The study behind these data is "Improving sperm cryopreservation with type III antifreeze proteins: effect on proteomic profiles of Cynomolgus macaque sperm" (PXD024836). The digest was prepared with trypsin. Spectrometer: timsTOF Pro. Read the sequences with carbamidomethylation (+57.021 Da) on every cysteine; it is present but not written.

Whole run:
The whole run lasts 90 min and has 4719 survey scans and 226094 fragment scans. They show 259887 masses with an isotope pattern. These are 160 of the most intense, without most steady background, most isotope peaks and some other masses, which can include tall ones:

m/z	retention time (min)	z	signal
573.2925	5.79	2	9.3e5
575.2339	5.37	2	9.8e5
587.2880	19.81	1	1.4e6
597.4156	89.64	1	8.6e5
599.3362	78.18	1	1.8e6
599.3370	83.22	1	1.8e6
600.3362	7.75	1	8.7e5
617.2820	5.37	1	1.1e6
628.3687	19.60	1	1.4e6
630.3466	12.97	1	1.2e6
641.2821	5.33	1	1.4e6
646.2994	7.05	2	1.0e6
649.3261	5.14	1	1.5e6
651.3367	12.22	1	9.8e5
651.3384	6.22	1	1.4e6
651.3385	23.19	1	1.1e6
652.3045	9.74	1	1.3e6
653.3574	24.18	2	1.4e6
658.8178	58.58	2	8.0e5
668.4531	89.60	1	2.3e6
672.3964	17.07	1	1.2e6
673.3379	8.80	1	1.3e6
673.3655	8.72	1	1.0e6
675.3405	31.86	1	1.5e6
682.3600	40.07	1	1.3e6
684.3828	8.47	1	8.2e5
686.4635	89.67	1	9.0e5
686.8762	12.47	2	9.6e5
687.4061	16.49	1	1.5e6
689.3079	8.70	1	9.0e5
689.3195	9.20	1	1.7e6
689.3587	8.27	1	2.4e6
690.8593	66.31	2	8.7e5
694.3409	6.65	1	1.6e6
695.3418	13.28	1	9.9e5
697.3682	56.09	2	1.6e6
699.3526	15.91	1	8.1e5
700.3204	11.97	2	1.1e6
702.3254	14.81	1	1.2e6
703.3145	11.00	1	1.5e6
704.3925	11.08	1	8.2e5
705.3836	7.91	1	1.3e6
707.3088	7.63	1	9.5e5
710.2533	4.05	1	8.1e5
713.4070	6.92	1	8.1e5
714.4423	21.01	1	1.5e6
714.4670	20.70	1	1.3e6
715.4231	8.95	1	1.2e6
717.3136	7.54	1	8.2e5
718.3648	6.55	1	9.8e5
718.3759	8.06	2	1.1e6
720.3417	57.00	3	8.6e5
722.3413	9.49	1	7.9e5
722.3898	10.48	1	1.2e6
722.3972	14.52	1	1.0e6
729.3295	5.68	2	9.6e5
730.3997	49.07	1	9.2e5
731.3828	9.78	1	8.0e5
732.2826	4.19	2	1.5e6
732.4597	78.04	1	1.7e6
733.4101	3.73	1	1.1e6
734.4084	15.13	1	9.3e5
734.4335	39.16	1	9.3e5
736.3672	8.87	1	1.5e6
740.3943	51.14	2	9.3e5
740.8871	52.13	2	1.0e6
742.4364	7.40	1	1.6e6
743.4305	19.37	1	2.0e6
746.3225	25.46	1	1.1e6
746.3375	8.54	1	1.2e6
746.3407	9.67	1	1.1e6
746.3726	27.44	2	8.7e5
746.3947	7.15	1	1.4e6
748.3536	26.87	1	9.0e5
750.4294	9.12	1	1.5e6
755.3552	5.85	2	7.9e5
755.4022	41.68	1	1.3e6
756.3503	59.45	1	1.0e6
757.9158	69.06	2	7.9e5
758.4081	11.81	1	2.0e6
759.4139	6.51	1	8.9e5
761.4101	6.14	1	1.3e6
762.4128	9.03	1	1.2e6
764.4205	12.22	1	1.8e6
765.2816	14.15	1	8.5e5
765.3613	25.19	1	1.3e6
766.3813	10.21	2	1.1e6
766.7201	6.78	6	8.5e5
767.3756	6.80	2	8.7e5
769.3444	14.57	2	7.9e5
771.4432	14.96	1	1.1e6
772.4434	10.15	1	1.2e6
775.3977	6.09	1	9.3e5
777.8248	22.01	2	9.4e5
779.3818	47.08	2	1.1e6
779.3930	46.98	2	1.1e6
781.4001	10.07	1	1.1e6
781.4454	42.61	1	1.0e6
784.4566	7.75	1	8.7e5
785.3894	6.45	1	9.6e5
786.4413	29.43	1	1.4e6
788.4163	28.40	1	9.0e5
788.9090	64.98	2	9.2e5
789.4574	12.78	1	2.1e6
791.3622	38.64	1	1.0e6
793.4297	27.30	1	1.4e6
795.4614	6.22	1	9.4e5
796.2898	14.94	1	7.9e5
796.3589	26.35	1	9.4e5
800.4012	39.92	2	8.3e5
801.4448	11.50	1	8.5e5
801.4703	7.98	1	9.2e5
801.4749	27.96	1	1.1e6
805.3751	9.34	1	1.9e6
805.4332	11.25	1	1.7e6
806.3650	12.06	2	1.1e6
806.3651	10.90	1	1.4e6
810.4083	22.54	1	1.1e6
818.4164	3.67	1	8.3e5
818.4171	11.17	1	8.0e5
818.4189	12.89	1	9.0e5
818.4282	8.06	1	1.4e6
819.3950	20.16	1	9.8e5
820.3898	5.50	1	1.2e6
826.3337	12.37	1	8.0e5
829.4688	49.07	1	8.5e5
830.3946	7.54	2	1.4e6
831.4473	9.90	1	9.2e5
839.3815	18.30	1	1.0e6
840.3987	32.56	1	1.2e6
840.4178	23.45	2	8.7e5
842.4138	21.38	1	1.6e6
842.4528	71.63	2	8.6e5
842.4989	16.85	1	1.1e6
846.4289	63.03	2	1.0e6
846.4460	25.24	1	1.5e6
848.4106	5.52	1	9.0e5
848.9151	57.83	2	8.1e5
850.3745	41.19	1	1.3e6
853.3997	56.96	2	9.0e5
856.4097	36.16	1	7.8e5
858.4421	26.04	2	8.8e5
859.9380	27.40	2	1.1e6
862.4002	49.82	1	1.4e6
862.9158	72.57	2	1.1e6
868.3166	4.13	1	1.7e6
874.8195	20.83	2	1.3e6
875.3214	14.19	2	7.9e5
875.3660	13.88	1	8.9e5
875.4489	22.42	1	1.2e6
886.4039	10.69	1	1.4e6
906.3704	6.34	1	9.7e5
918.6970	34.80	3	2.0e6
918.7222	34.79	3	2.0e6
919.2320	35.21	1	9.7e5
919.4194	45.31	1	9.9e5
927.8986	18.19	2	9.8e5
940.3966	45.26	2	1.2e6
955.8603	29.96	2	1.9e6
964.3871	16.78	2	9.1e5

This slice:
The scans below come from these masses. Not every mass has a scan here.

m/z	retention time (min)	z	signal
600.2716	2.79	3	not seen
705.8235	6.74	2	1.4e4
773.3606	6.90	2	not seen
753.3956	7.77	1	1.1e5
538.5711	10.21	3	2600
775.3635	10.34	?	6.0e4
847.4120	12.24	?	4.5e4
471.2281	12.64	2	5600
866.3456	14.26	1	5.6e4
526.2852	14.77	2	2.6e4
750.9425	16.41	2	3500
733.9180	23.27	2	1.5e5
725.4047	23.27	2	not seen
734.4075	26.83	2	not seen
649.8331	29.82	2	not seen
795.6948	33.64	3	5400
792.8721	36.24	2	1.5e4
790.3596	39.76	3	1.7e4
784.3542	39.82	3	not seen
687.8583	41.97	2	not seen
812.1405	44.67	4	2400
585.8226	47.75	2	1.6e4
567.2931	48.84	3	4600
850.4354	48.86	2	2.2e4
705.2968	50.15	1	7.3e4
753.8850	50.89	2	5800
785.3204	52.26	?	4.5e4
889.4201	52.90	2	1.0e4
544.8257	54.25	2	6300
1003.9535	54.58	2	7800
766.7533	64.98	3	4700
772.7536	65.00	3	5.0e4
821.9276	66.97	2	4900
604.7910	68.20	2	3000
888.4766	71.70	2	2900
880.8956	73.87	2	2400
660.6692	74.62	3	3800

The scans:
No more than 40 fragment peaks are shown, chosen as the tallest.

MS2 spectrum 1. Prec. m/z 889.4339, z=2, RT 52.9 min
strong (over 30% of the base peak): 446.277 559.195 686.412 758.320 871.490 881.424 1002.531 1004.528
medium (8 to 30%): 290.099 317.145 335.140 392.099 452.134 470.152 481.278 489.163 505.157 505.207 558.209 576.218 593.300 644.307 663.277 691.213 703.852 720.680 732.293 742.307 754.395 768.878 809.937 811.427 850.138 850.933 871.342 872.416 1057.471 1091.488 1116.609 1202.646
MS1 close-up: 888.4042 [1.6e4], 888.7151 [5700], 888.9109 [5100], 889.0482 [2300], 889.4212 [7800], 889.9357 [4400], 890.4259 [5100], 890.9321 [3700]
Match: SSDNTASLMGQLQNIAK
Match probability: 90%
Runners-up: none
Interpreted peaks:
b3 290.10
b6-H2O 558.21
b6-NH3 559.20
b6 576.22
y6 686.41
b8-H2O 758.32
y8 871.49
y9 1002.53
y11 1202.65

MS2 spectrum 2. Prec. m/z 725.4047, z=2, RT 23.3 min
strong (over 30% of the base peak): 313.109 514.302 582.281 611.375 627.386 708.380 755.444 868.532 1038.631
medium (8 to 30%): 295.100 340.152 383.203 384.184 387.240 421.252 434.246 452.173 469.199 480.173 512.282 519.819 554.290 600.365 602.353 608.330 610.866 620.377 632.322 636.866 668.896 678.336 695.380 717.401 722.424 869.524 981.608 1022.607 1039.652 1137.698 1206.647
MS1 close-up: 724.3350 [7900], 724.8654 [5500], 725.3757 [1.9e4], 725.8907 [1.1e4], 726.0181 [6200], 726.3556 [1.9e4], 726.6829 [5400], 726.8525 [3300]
Match: N[Ammonia-loss]NTVGLIQLNRPK
Match probability: 35%
Runners-up: NN[Ammonia-loss]TVGLIQLNRPK [35%]
Localization is not certain.
Interpreted peaks (first sequence):
b3-H2O 295.10
b3 313.11
b5-NH3 452.17
b5 469.20
y4 514.30
y9 2+ 519.82
a6 554.29
b6 582.28
y11-H2O 2+ 610.87
y5 627.39
b7-NH3 678.34
y6 755.44
y7 868.53
y8 981.61
y9 1038.63
y10 1137.70
b11 1206.65

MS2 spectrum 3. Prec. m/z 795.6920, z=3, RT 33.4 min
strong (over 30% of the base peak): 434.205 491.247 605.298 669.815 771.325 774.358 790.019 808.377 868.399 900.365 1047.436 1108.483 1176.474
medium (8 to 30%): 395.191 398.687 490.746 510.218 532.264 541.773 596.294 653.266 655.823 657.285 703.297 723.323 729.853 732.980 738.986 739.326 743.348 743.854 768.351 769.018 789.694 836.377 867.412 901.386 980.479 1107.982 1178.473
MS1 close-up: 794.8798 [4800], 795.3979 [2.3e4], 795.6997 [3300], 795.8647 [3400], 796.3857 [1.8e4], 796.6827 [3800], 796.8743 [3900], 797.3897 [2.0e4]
Match: AVTSHYHAITQEFENFDTM[Oxidation]K
Match probability: 99%
Runners-up: none
Interpreted peaks:
y3 395.19
b7 2+ 398.69
b8 2+ 434.21
b9 2+ 490.75
b9 2+ M+1 491.25
y4 510.22
b10-H2O 2+ 532.26
b11-H2O 2+ 596.29
b11 2+ 605.30
y5 657.29
b12 2+ 669.82
y11 2+ 703.30
y18 3+ 738.99
y18 3+ M+1 739.33
b13 2+ 743.35
b13 2+ M+1 743.85
y6 771.33
parent-CH4SO 3+ 774.36
parent-H2O 3+ 789.69
parent-NH3 3+ 790.02
b8 867.41
y7 900.37
b9 980.48
y8 1047.44
y18 2+ 1107.98
y9 1176.47

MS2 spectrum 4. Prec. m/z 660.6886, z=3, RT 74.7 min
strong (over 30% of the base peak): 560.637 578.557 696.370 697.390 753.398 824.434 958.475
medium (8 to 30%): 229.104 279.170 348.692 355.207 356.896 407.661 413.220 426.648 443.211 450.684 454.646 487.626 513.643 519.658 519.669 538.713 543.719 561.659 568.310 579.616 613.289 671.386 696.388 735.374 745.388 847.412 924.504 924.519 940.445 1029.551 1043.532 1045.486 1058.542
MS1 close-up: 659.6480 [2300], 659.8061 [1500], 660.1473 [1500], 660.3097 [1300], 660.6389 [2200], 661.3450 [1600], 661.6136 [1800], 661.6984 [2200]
Match: IPN[Deamidated]IYAIGDVVAGPMLAHK
Match probability: 30%
Runners-up: IPNIYAIGDVVAGPMLAHK isolated at M+1 [30%]
The 1 Da shift has two readings: isotope or deamidation.
Interpreted peaks (first sequence):
y6 2+ 348.69
y3 355.21
internal PMLA 413.22
y6 696.37
y7 753.40
y8 824.43
b9 958.48

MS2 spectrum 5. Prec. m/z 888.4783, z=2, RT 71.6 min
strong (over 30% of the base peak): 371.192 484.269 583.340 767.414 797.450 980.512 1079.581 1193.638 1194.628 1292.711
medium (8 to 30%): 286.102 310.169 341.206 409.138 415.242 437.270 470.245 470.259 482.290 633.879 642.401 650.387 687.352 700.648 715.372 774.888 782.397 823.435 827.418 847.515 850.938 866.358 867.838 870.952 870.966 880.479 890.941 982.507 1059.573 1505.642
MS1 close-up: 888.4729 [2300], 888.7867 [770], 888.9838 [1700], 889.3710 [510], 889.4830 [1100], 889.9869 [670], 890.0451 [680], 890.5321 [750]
Match: LEQLVNVTDDLLLYK
Match probability: 60%
Runners-up: LEQLVNVTDDLLIYK [30%]
The I/L forms fit the peaks equally well.
Interpreted peaks (first sequence):
y2 310.17
b3 371.19
internal EQLV 470.26
b4 484.27
b5 583.34
y13 2+ 767.41
y14-NH3 2+ 823.44
b8-NH3 880.48
y8 980.51
y9 1079.58
y10 1193.64
y11 1292.71

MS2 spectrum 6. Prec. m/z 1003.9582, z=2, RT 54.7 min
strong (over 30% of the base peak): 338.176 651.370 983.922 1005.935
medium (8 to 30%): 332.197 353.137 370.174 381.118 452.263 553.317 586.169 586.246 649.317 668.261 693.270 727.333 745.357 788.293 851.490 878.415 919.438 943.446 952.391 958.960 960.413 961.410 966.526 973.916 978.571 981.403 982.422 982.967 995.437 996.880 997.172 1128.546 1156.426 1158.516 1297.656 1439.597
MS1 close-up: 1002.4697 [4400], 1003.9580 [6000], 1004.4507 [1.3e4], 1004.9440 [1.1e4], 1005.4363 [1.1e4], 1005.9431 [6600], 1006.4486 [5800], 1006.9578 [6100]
Match: ESK[Carbamyl]YCGLCDSIVTIYR
Match probability: 20%
Runners-up: [Carbamyl]-ESKYCGLCDSIVTIYR [5%]
Localization is not certain.
Interpreted peaks (first sequence):
y2 338.18
b3-H2O 370.17
internal YCG 381.12
y5 651.37
b5-H2O 693.27
y7 851.49
y8 966.53
parent-NH3 2+ 995.44
b9 1156.43

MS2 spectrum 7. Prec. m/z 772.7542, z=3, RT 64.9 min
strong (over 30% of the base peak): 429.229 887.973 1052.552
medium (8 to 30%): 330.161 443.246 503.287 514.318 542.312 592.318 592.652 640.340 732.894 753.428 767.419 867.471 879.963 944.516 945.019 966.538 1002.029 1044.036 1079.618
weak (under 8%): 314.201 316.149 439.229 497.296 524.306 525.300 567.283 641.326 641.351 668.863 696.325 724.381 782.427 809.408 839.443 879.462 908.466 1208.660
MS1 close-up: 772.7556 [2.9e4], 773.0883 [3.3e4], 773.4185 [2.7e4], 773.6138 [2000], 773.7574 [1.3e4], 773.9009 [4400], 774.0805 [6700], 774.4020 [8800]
Match: LVTDLPNVQQEIVNIHNTLR
Match probability: 99%
Runners-up: none
Interpreted peaks:
b3 314.20
internal VTD 316.15
internal TDL 330.16
b4 429.23
internal PNVQ 439.23
y4 503.29
a5 514.32
b5-H2O 524.31
b5 542.31
internal PNVQQ 567.28
y5 640.34
y11 2+ 668.86
internal PNVQQE 696.33
y12-NH3 2+ 724.38
y12 2+ 732.89
y6 753.43
y13 2+ 782.43
y14 2+ 839.44
y7 867.47
y15-NH3 2+ 879.46
y15-NH3 2+ M+1 879.96
y15 2+ 887.97
y16 2+ 944.52
y16 2+ M+1 945.02
y8 966.54
y17 2+ 1002.03
y18-NH3 2+ 1044.04
y18 2+ 1052.55
y9 1079.62
y10 1208.66

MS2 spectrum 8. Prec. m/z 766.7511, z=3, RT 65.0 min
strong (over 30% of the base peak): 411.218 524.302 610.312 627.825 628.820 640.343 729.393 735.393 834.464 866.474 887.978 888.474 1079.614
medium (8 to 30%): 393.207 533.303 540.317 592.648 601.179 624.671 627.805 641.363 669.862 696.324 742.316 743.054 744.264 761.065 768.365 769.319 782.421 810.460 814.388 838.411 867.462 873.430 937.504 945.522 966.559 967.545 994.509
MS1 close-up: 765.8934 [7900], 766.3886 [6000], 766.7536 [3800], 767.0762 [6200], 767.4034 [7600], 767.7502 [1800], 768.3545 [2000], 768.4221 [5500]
Match: LVT[Dehydrated]DLPNVQQEIVNIHNTLR
Match probability: 25%
Runners-up: LVTD[Dehydrated]LPNVQQEIVNIHNTLR [15%]
Localization is not certain.
Interpreted peaks (first sequence):
b4-H2O 393.21
b4 411.22
b5 524.30
y9 2+ 540.32
y5 640.34
internal PNVQQE 696.32
b7 735.39
parent-NH3 3+ 761.07
y13 2+ 782.42
b8 834.46
y7 867.46
y15 2+ 887.98
y9 1079.61

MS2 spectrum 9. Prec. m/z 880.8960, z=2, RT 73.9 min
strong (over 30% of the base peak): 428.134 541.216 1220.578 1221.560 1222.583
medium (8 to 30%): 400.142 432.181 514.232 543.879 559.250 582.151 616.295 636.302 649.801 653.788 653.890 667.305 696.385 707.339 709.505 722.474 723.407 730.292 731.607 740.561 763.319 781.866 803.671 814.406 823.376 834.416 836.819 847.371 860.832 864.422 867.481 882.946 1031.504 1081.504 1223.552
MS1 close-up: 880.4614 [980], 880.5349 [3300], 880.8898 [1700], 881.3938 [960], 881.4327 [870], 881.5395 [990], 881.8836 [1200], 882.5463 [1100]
Match: not identified

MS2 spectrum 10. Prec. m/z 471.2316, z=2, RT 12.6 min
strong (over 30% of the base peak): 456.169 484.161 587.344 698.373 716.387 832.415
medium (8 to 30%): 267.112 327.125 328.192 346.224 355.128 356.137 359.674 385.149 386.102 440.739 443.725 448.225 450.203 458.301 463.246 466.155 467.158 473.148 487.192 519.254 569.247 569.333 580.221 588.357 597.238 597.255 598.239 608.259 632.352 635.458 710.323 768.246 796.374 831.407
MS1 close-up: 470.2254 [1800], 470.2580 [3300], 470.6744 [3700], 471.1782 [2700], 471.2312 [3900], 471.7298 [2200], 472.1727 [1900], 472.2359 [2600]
Match: QD[Dehydrated]EELLGR
Match probability: 75%
Runners-up: QDE[Dehydrated]ELLGR [10%]
Localization is not certain.
Interpreted peaks (first sequence):
a3 327.13
y3-NH3 328.19
b3 355.13
a4 456.17
y4 458.30
b4-H2O 466.16
b4 484.16
a5 569.25
y5-H2O 569.33
b5-NH3 580.22
y5 587.34
b5 597.26
y6-H2O 698.37
b6 710.32
y6 716.39
y7-NH3 796.37

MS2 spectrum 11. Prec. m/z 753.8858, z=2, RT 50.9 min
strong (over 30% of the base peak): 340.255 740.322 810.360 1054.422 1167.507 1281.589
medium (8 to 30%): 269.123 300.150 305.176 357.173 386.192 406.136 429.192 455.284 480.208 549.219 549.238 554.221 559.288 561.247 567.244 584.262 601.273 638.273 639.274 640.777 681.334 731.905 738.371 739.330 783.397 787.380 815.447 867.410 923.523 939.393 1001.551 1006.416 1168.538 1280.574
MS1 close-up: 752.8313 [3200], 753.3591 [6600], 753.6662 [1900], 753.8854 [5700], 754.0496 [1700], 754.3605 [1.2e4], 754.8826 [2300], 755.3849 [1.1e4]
Match: IILLDEATASMDSK
Match probability: 99%
Runners-up: none
Interpreted peaks:
b3 340.26
internal LDEA 429.19
internal ILLD 455.28
y4 480.21
y5-H2O 549.24
y5 567.24
y11 2+ 584.26
y6 638.27
y7 739.33
y8 810.36
y9 939.39
y10 1054.42
y11 1167.51
y12 1280.57

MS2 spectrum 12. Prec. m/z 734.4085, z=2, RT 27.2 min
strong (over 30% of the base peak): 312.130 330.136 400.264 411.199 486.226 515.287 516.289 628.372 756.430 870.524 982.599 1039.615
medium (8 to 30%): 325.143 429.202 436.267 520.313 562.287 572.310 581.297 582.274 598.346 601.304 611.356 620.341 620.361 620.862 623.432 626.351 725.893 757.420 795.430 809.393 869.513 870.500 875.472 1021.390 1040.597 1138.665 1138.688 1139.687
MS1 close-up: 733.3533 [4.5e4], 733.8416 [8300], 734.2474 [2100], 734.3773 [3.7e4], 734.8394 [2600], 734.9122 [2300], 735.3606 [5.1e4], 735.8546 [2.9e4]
Match: NNTVGLIQLN[Deamidated]RPK
Match probability: 98%
Runners-up: none
Interpreted peaks:
b3-H2O 312.13
b3 330.14
y3 400.26
b4-H2O 411.20
b4 429.20
b5 486.23
y4 515.29
y9 2+ 520.31
b6-H2O 581.30
y11 2+ 620.36
y11 2+ M+1 620.86
y5 628.37
parent-NH3 2+ 725.89
y6 756.43
y7 869.51
y8 982.60
y9 1039.62
y10 1138.69

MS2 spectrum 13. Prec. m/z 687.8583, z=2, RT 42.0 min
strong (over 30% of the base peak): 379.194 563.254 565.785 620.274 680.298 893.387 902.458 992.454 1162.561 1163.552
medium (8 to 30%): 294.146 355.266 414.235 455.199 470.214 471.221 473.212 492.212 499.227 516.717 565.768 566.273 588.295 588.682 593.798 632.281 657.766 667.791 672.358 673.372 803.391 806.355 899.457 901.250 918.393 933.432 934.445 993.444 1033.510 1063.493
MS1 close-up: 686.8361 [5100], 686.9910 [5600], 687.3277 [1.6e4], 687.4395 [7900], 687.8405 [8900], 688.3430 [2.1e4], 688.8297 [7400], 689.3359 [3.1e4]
Match: LVGLVSWGAGCQK
Match probability: 99%
Runners-up: none
Interpreted peaks:
y5 563.25
y6 620.27
y7 806.36
y8 893.39
y9 992.45
y11 1162.56

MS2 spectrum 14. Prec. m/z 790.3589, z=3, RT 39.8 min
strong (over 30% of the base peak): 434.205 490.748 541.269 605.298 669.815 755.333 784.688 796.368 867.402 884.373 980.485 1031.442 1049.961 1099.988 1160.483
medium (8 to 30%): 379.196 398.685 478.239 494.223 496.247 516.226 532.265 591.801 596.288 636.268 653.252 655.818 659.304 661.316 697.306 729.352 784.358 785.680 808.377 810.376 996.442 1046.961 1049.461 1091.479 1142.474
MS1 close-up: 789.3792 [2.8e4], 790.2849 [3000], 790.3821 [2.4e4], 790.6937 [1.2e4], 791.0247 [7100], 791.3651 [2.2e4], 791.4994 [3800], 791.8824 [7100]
Compared with scan 3, the neutral mass is about 16.00 Da lighter. Recurring here: scan 3's b7 2+, b8, b8 2+, b9, b9 2+, b11 2+ and b12 2+. Shifted by that mass: scan 3's y3 to 379.20, y4 to 494.22, y6 to 755.33, y7 to 884.37, y8 to 1031.44.
Match: AVTSHYHAITQEFENFDTMK
Match probability: 99%
Runners-up: none
Interpreted peaks:
y3 379.20
b7 2+ 398.69
b8 2+ 434.21
b5-H2O 478.24
b9 2+ 490.75
y4 494.22
b5 496.25
y8 2+ 516.23
b10-H2O 2+ 532.27
b10 2+ 541.27
b11-H2O 2+ 596.29
b11 2+ 605.30
b6 659.30
b12 2+ 669.82
y6 755.33
parent-H2O 3+ 784.36
parent-NH3 3+ 784.69
b7 796.37
b8 867.40
y7 884.37
b9 980.49
y8 1031.44
y17 2+ 1049.46
y18-NH3 2+ 1091.48
y18 2+ 1099.99
y9-H2O 1142.47
y9 1160.48

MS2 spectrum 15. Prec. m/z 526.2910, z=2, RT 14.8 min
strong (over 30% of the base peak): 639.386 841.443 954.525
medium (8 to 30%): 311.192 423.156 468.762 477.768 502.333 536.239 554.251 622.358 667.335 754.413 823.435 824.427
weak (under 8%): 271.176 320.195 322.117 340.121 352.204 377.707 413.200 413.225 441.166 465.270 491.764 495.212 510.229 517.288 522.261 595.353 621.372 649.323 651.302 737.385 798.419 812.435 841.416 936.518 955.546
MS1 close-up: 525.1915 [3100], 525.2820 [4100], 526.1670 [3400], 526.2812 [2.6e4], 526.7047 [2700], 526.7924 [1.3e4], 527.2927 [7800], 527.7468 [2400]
Match: PISDHTLLR
Match probability: 99%
Runners-up: none
Interpreted peaks:
y2-NH3 271.18
y5-H2O 2+ 311.19
y5 2+ 320.20
internal SDH 340.12
y6 2+ 377.71
b4 413.20
internal SDHT 441.17
y8-H2O 2+ 468.76
y8 2+ 477.77
y4 502.33
parent-H2O 2+ 517.29
y5-H2O 621.37
y5-NH3 622.36
y5 639.39
b6 651.30
y6-NH3 737.39
y6 754.41
y7-H2O 823.44
y7-NH3 824.43
y7 841.44
y8-H2O 936.52
y8 954.53

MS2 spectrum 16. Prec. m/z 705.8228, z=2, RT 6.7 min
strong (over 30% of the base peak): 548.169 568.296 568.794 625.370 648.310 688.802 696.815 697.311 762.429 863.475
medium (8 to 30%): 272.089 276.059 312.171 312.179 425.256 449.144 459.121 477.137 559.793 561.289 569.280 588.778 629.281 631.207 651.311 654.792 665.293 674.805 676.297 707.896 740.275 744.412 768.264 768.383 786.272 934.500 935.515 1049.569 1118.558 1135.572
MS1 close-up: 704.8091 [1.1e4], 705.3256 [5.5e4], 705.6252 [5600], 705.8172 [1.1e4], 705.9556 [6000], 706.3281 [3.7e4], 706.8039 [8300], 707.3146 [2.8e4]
Match: DCSNATHSLLHR
Match probability: 99%
Runners-up: none
Interpreted peaks:
b2 276.06
y2 312.18
y3 425.26
b4-H2O 459.12
b4 477.14
b5 548.17
y10 2+ 568.30
y10 2+ M+1 568.79
y5 625.37
b6-H2O 631.21
y11 2+ 648.31
parent-H2O 2+ 696.82
parent-NH3 2+ 697.31
y6-H2O 744.41
y6 762.43
b7-H2O 768.26
b7 786.27
y7 863.48
y8 934.50
y10-NH3 1118.56
y10 1135.57

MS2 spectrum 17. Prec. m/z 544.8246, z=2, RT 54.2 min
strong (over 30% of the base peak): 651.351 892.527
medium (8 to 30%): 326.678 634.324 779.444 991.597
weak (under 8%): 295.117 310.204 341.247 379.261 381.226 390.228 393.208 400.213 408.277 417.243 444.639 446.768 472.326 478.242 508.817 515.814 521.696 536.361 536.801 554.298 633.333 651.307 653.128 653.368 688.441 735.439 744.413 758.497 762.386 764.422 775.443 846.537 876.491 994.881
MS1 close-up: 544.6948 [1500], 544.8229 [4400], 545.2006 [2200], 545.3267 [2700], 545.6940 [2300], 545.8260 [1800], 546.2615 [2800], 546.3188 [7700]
Match: PVLKPHLER
Match probability: 99%
Runners-up: none
Interpreted peaks:
y6 2+ 390.23
y3-NH3 400.21
y3 417.24
y7 2+ 446.77
y4 554.30
y5-NH3 634.32
y5 651.35
y6 779.44
y7 892.53
y8 991.60

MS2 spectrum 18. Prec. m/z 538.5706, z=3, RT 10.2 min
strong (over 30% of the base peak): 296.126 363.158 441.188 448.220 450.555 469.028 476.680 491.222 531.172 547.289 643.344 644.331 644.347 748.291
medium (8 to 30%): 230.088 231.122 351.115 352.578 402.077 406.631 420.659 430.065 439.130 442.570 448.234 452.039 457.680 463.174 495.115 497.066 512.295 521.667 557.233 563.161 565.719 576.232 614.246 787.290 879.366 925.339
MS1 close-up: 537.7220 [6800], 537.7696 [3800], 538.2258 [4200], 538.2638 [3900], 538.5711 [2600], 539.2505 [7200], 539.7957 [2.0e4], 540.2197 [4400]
Match: HDKEEEDSPVSWR
Match probability: 45%
Runners-up: none
Interpreted peaks:
y3 448.23
b8-H2O 2+ 476.68
y4 547.29
y5 644.35

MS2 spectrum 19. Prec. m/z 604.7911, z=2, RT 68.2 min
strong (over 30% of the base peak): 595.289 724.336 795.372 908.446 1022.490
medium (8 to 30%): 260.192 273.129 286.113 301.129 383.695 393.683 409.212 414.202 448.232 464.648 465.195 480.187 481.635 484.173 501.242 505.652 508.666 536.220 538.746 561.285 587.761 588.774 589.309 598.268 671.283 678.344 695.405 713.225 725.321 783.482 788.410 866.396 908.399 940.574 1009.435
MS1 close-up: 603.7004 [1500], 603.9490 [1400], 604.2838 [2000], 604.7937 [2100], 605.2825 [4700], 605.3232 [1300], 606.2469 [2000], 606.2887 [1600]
Match: WNLAEWFSR
Match probability: 98%
Runners-up: none
Interpreted peaks:
a2 273.13
b2 301.13
y3 409.21
b3 414.20
y4 595.29
y5 724.34
y6 795.37
y7 908.45
y8 1022.49

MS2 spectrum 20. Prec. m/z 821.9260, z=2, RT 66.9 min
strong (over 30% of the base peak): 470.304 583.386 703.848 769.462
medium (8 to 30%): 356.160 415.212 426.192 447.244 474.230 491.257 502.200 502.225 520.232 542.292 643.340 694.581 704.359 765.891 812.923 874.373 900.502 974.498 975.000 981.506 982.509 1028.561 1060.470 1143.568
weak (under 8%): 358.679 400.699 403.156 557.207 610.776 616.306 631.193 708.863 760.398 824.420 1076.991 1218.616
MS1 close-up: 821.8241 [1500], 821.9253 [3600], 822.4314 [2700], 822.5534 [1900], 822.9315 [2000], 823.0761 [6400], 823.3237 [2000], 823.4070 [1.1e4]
Match: ILDGTDQMWLPVVR
Match probability: 90%
Runners-up: none
Interpreted peaks:
y4 470.30
y5 583.39
y6 769.46
parent-H2O 2+ 812.92
y7 900.50
y8 1028.56
b9 1060.47

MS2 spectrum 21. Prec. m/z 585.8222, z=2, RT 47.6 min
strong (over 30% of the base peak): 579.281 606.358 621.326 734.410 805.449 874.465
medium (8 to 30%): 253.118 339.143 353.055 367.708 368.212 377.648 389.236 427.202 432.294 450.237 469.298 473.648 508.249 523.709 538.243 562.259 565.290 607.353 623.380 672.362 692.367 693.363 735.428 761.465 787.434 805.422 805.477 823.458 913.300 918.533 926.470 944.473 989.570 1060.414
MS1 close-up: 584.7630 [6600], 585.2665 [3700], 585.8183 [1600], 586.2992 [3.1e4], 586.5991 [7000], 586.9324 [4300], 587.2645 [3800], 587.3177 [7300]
Match: LLIEHQAISF
Match probability: 98%
Runners-up: none
Interpreted peaks:
y2 253.12
b6 2+ 367.71
b4 469.30
internal IEHQ 508.25
y5 565.29
b5 606.36
b6 734.41
b7-H2O 787.43
b7 805.45
b8 918.53
y8-H2O 926.47
y8 944.47

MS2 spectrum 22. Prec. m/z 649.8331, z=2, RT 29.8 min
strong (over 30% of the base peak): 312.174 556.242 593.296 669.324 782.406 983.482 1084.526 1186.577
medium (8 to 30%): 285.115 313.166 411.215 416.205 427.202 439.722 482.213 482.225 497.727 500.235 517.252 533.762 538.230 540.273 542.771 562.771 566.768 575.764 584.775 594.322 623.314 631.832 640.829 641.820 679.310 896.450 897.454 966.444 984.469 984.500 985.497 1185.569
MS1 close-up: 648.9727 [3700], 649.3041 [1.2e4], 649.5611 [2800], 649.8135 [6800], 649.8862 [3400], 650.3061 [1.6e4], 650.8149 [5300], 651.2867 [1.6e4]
Match: ITTSNLIEDHR
Match probability: 99%
Runners-up: none
Interpreted peaks:
y2 312.17
y3 427.20
y7-H2O 2+ 439.72
b5-NH3 500.24
b5 517.25
y9-H2O 2+ 533.76
y4-H2O 538.23
y9 2+ 542.77
y4 556.24
b10 2+ 562.77
y10-NH3 2+ 584.78
y10 2+ 593.30
parent-H2O 2+ 640.83
y5 669.32
y6 782.41
y7 896.45
y7 M+1 897.45
y8-NH3 966.44
y8 983.48
y9 1084.53
y10 1185.57

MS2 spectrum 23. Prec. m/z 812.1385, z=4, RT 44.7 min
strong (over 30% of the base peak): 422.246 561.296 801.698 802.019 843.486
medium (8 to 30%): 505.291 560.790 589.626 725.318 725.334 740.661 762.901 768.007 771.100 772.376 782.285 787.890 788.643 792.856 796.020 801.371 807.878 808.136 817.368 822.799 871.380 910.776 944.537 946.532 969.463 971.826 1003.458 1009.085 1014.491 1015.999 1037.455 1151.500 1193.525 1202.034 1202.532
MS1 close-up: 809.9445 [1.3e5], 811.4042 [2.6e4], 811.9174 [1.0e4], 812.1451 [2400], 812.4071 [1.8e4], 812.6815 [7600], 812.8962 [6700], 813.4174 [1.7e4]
Match: KLCDRPLAPS[Phospho]PPKLCEDDETPGALSGLTK
Match probability: 45%
Runners-up: none
Interpreted peaks:
y9 2+ 422.25
y5 505.29
b10-H3PO4 2+ 560.79
b19 3+ 768.01
b20 3+ 801.70
parent-NH3 4+ 807.88
y9 843.49
y10 944.54
y19 2+ 1014.49
b19 2+ 1151.50
b20-NH3 2+ 1193.53
b20 2+ 1202.03
b20 2+ M+1 1202.53

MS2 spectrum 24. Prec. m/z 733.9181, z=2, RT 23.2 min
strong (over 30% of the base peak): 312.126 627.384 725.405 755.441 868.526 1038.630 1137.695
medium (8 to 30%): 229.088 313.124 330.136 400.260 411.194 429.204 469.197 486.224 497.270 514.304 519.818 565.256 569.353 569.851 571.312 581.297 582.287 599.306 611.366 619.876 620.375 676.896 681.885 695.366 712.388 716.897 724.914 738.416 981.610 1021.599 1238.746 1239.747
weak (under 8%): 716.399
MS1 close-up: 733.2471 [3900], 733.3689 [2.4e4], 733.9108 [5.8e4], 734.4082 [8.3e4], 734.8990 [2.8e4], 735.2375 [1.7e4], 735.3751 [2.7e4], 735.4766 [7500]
Relative to scan 12, this peptide measures about 0.98 Da lighter. The peaks in common include scan 12's b3, b4, b5 and y3. Shifted by that mass: that scan's y4 to 514.30, y5 to 627.38, y6 to 755.44, y7 to 868.53, y8 to 981.61.
Match: NNTVGLIQLNRPK
Match probability: 99%
Runners-up: none
Interpreted peaks:
b2 229.09
b3-H2O 312.13
b3 330.14
y3 400.26
b4-H2O 411.19
b4 429.20
b5-NH3 469.20
b5 486.22
y4 514.30
y9 2+ 519.82
y10 2+ 569.35
y10 2+ M+1 569.85
a6 571.31
b6-H2O 581.30
b6-NH3 582.29
b6 599.31
y11-NH3 2+ 611.37
y11 2+ 619.88
y11 2+ M+1 620.38
y5 627.38
y12 2+ 676.90
b7-NH3 695.37
b7 712.39
parent-H2O 2+ 724.91
parent-NH3 2+ 725.41
y6-NH3 738.42
y6 755.44
y7 868.53
y8 981.61
y9-NH3 1021.60
y9 1038.63
y10 1137.70
y11 1238.75
y11 M+1 1239.75

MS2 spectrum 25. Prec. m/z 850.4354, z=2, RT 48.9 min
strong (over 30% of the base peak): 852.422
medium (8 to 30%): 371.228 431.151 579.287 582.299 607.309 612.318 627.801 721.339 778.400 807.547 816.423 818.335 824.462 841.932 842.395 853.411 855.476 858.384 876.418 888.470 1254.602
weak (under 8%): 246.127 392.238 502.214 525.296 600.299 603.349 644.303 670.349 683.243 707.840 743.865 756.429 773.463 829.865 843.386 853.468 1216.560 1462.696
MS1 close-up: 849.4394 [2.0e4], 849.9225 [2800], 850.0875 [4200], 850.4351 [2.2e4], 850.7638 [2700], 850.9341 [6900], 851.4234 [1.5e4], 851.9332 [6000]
Match: ITQRPEVWEDWLK
Match probability: 60%
Runners-up: none
Interpreted peaks:
b10 2+ 627.80
y10-H2O 2+ 670.35
b7 824.46
parent-NH3 2+ 841.93
y6 876.42
b10 1254.60

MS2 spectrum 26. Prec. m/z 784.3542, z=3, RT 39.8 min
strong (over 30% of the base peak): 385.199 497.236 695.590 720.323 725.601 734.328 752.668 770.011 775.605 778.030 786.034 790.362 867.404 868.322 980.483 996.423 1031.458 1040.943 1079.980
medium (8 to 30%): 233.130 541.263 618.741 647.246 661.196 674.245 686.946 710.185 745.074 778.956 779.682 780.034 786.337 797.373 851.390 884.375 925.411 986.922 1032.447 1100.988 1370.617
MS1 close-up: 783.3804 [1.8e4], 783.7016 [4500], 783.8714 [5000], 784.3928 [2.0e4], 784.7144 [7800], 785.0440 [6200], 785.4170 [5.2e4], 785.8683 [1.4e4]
Match: AVTSHYHAIT[Dehydrated]QEFENFDTMK
Match probability: 25%
Runners-up: AVTSHYHAITQE[Dehydrated]FENFDTMK [10%]
Localization is not certain.
Interpreted peaks (first sequence):
y12-NH3 2+ 734.33
b14-NH3 2+ 790.36
b8 867.40
y7 884.38
b9 980.48
y8 1031.46

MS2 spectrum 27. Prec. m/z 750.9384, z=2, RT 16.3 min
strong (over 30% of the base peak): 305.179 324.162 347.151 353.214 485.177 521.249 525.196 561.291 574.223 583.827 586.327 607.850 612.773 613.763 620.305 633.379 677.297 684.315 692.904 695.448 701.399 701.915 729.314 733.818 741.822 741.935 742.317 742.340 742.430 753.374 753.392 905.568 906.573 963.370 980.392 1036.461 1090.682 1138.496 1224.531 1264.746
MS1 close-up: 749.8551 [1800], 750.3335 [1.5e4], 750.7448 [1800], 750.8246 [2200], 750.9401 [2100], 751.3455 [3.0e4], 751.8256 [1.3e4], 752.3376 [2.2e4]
Match: VHSSGKPIPAS[Dehydrated]VVLK
Match probability: 25%
Runners-up: none
Interpreted peaks:
b3 324.16
y14 2+ 701.40
parent-H2O 2+ 741.94
parent-NH3 2+ 742.43
y9 905.57
y9 M+1 906.57
y11 1090.68
y13 1264.75

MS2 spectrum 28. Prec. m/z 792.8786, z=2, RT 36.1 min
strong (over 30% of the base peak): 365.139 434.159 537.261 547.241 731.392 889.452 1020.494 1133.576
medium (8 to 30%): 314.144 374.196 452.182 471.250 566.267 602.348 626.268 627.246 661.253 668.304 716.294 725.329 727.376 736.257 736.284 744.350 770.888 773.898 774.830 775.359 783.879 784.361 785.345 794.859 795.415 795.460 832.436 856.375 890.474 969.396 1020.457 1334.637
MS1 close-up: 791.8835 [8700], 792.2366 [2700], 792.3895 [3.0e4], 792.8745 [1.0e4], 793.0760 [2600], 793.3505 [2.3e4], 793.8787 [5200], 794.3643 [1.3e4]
Match: YSNSIMGTELQDVK
Match probability: 99%
Runners-up: none
Interpreted peaks:
b3 365.14
b4-H2O 434.16
b4 452.18
y4-H2O 471.25
b5-H2O 547.24
y5 602.35
y6 731.39
b7-NH3 736.28
parent-H2O 2+ 783.88
parent-NH3 2+ 784.36
y7 832.44
y8 889.45
y9 1020.49
y10 1133.58
y12 1334.64

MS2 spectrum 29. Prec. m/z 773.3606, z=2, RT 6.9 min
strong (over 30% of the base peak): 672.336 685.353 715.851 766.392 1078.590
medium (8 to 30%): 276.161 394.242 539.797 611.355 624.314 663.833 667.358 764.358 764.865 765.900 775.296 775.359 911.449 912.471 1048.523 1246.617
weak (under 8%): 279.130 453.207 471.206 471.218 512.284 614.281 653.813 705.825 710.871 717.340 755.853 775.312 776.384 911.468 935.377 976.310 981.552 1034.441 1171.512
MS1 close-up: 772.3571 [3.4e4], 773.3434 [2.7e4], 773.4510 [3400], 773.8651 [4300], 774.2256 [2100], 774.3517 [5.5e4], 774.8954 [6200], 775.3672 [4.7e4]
Match: DSPPTHGQDVHVTR
Match probability: 99%
Runners-up: none
Interpreted peaks:
y2 276.16
y4 512.28
y5 611.36
y12-NH3 2+ 663.83
y12 2+ 672.34
y13 2+ 715.85
parent-H2O 2+ 764.36
parent-H2O 2+ M+1 764.87
y8 911.47
b9 935.38
b10 1034.44
y9 1048.52
b11 1171.51
y11 1246.62

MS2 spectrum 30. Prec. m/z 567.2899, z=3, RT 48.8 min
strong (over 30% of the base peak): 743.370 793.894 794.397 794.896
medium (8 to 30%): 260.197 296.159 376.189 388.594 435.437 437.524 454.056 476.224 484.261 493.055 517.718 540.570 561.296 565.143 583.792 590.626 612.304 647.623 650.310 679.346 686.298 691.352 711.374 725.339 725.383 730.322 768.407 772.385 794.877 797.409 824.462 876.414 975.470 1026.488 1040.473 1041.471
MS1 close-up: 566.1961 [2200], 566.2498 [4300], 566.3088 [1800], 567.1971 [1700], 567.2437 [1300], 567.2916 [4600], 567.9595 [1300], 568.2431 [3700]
Match: ITQRPEVWEDWLK
Match probability: 99%
Runners-up: none
Interpreted peaks:
y2 260.20
y4 561.30
y10 2+ 679.35
b6 725.38
y11 2+ 743.37
y12 2+ 793.89
y12 2+ M+1 794.40
y12 2+ M+2 794.90
b7 824.46
y6 876.41
y7 975.47

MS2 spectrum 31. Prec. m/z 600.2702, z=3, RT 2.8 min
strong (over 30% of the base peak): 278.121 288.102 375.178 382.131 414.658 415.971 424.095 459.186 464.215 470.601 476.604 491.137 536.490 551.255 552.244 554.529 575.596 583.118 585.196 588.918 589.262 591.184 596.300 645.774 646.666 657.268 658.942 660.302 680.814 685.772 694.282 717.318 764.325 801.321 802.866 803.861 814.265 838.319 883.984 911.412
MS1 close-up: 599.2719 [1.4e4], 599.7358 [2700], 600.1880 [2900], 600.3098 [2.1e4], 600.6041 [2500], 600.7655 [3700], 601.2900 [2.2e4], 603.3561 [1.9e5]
Match: GHTANAAHQNSSNNFTK
Match probability: 40%
Runners-up: none
Interpreted peaks:
b3-H2O 278.12
b6 552.24
b13 2+ 645.77
b14-NH3 2+ 694.28
y15 2+ 802.87
y8 911.41

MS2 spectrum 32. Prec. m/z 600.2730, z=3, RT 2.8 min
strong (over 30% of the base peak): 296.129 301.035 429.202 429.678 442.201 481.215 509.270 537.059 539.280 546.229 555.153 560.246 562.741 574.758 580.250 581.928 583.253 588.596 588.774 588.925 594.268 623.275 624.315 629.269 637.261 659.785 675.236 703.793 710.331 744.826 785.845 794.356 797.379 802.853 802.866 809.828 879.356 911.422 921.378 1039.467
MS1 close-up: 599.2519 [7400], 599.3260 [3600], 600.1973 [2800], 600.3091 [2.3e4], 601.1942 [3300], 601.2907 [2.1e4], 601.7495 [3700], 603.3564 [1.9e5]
Match: GHTANAAHQNSSNNFTK
Match probability: 90%
Runners-up: none
Interpreted peaks:
b5 481.22
y4 509.27
b12-NH3 2+ 580.25
y10 2+ 588.77
parent-H2O 3+ 594.27
b13-NH3 2+ 637.26
y15-NH3 2+ 794.36
y7 797.38
y15 2+ 802.87
y8 911.42
y9 1039.47

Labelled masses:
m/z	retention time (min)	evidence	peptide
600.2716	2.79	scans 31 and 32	GHTANAAHQNSSNNFTK
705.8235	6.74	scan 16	DCSNATHSLLHR
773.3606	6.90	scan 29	DSPPTHGQDVHVTR
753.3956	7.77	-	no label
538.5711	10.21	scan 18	HDKEEEDSPVSWR (only a guess)
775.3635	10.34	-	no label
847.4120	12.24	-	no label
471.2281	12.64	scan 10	QD[Dehydrated]EELLGR (uncertain)
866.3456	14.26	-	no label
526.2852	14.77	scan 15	PISDHTLLR
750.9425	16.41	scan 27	VHSSGKPIPAS[Dehydrated]VVLK (only a guess)
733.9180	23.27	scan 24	NNTVGLIQLNRPK
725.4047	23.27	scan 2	N[Ammonia-loss]NTVGLIQLNRPK (only a guess)
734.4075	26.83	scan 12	NNTVGLIQLN[Deamidated]RPK
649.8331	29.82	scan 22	ITTSNLIEDHR
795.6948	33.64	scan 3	AVTSHYHAITQEFENFDTM[Oxidation]K
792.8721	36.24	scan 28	YSNSIMGTELQDVK
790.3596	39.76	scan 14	AVTSHYHAITQEFENFDTMK
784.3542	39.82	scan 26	AVTSHYHAIT[Dehydrated]QEFENFDTMK (only a guess)
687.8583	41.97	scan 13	LVGLVSWGAGCQK
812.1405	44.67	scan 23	KLCDRPLAPS[Phospho]PPKLCEDDETPGALSGLTK (only a guess)
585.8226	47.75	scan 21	LLIEHQAISF
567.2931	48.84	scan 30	ITQRPEVWEDWLK
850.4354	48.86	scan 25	ITQRPEVWEDWLK (uncertain)
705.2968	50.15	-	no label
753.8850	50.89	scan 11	IILLDEATASMDSK
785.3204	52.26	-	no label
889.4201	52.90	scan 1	SSDNTASLMGQLQNIAK
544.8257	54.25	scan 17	PVLKPHLER
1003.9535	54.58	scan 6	ESK[Carbamyl]YCGLCDSIVTIYR (only a guess)
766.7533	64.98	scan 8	LVT[Dehydrated]DLPNVQQEIVNIHNTLR (only a guess)
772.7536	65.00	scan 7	LVTDLPNVQQEIVNIHNTLR
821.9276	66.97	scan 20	ILDGTDQMWLPVVR
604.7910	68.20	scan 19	WNLAEWFSR
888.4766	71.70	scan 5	LEQLVNVTDDLLLYK (I or L uncertain)
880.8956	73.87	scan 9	no label
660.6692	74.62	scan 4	IPN[Deamidated]IYAIGDVVAGPMLAHK (only a guess)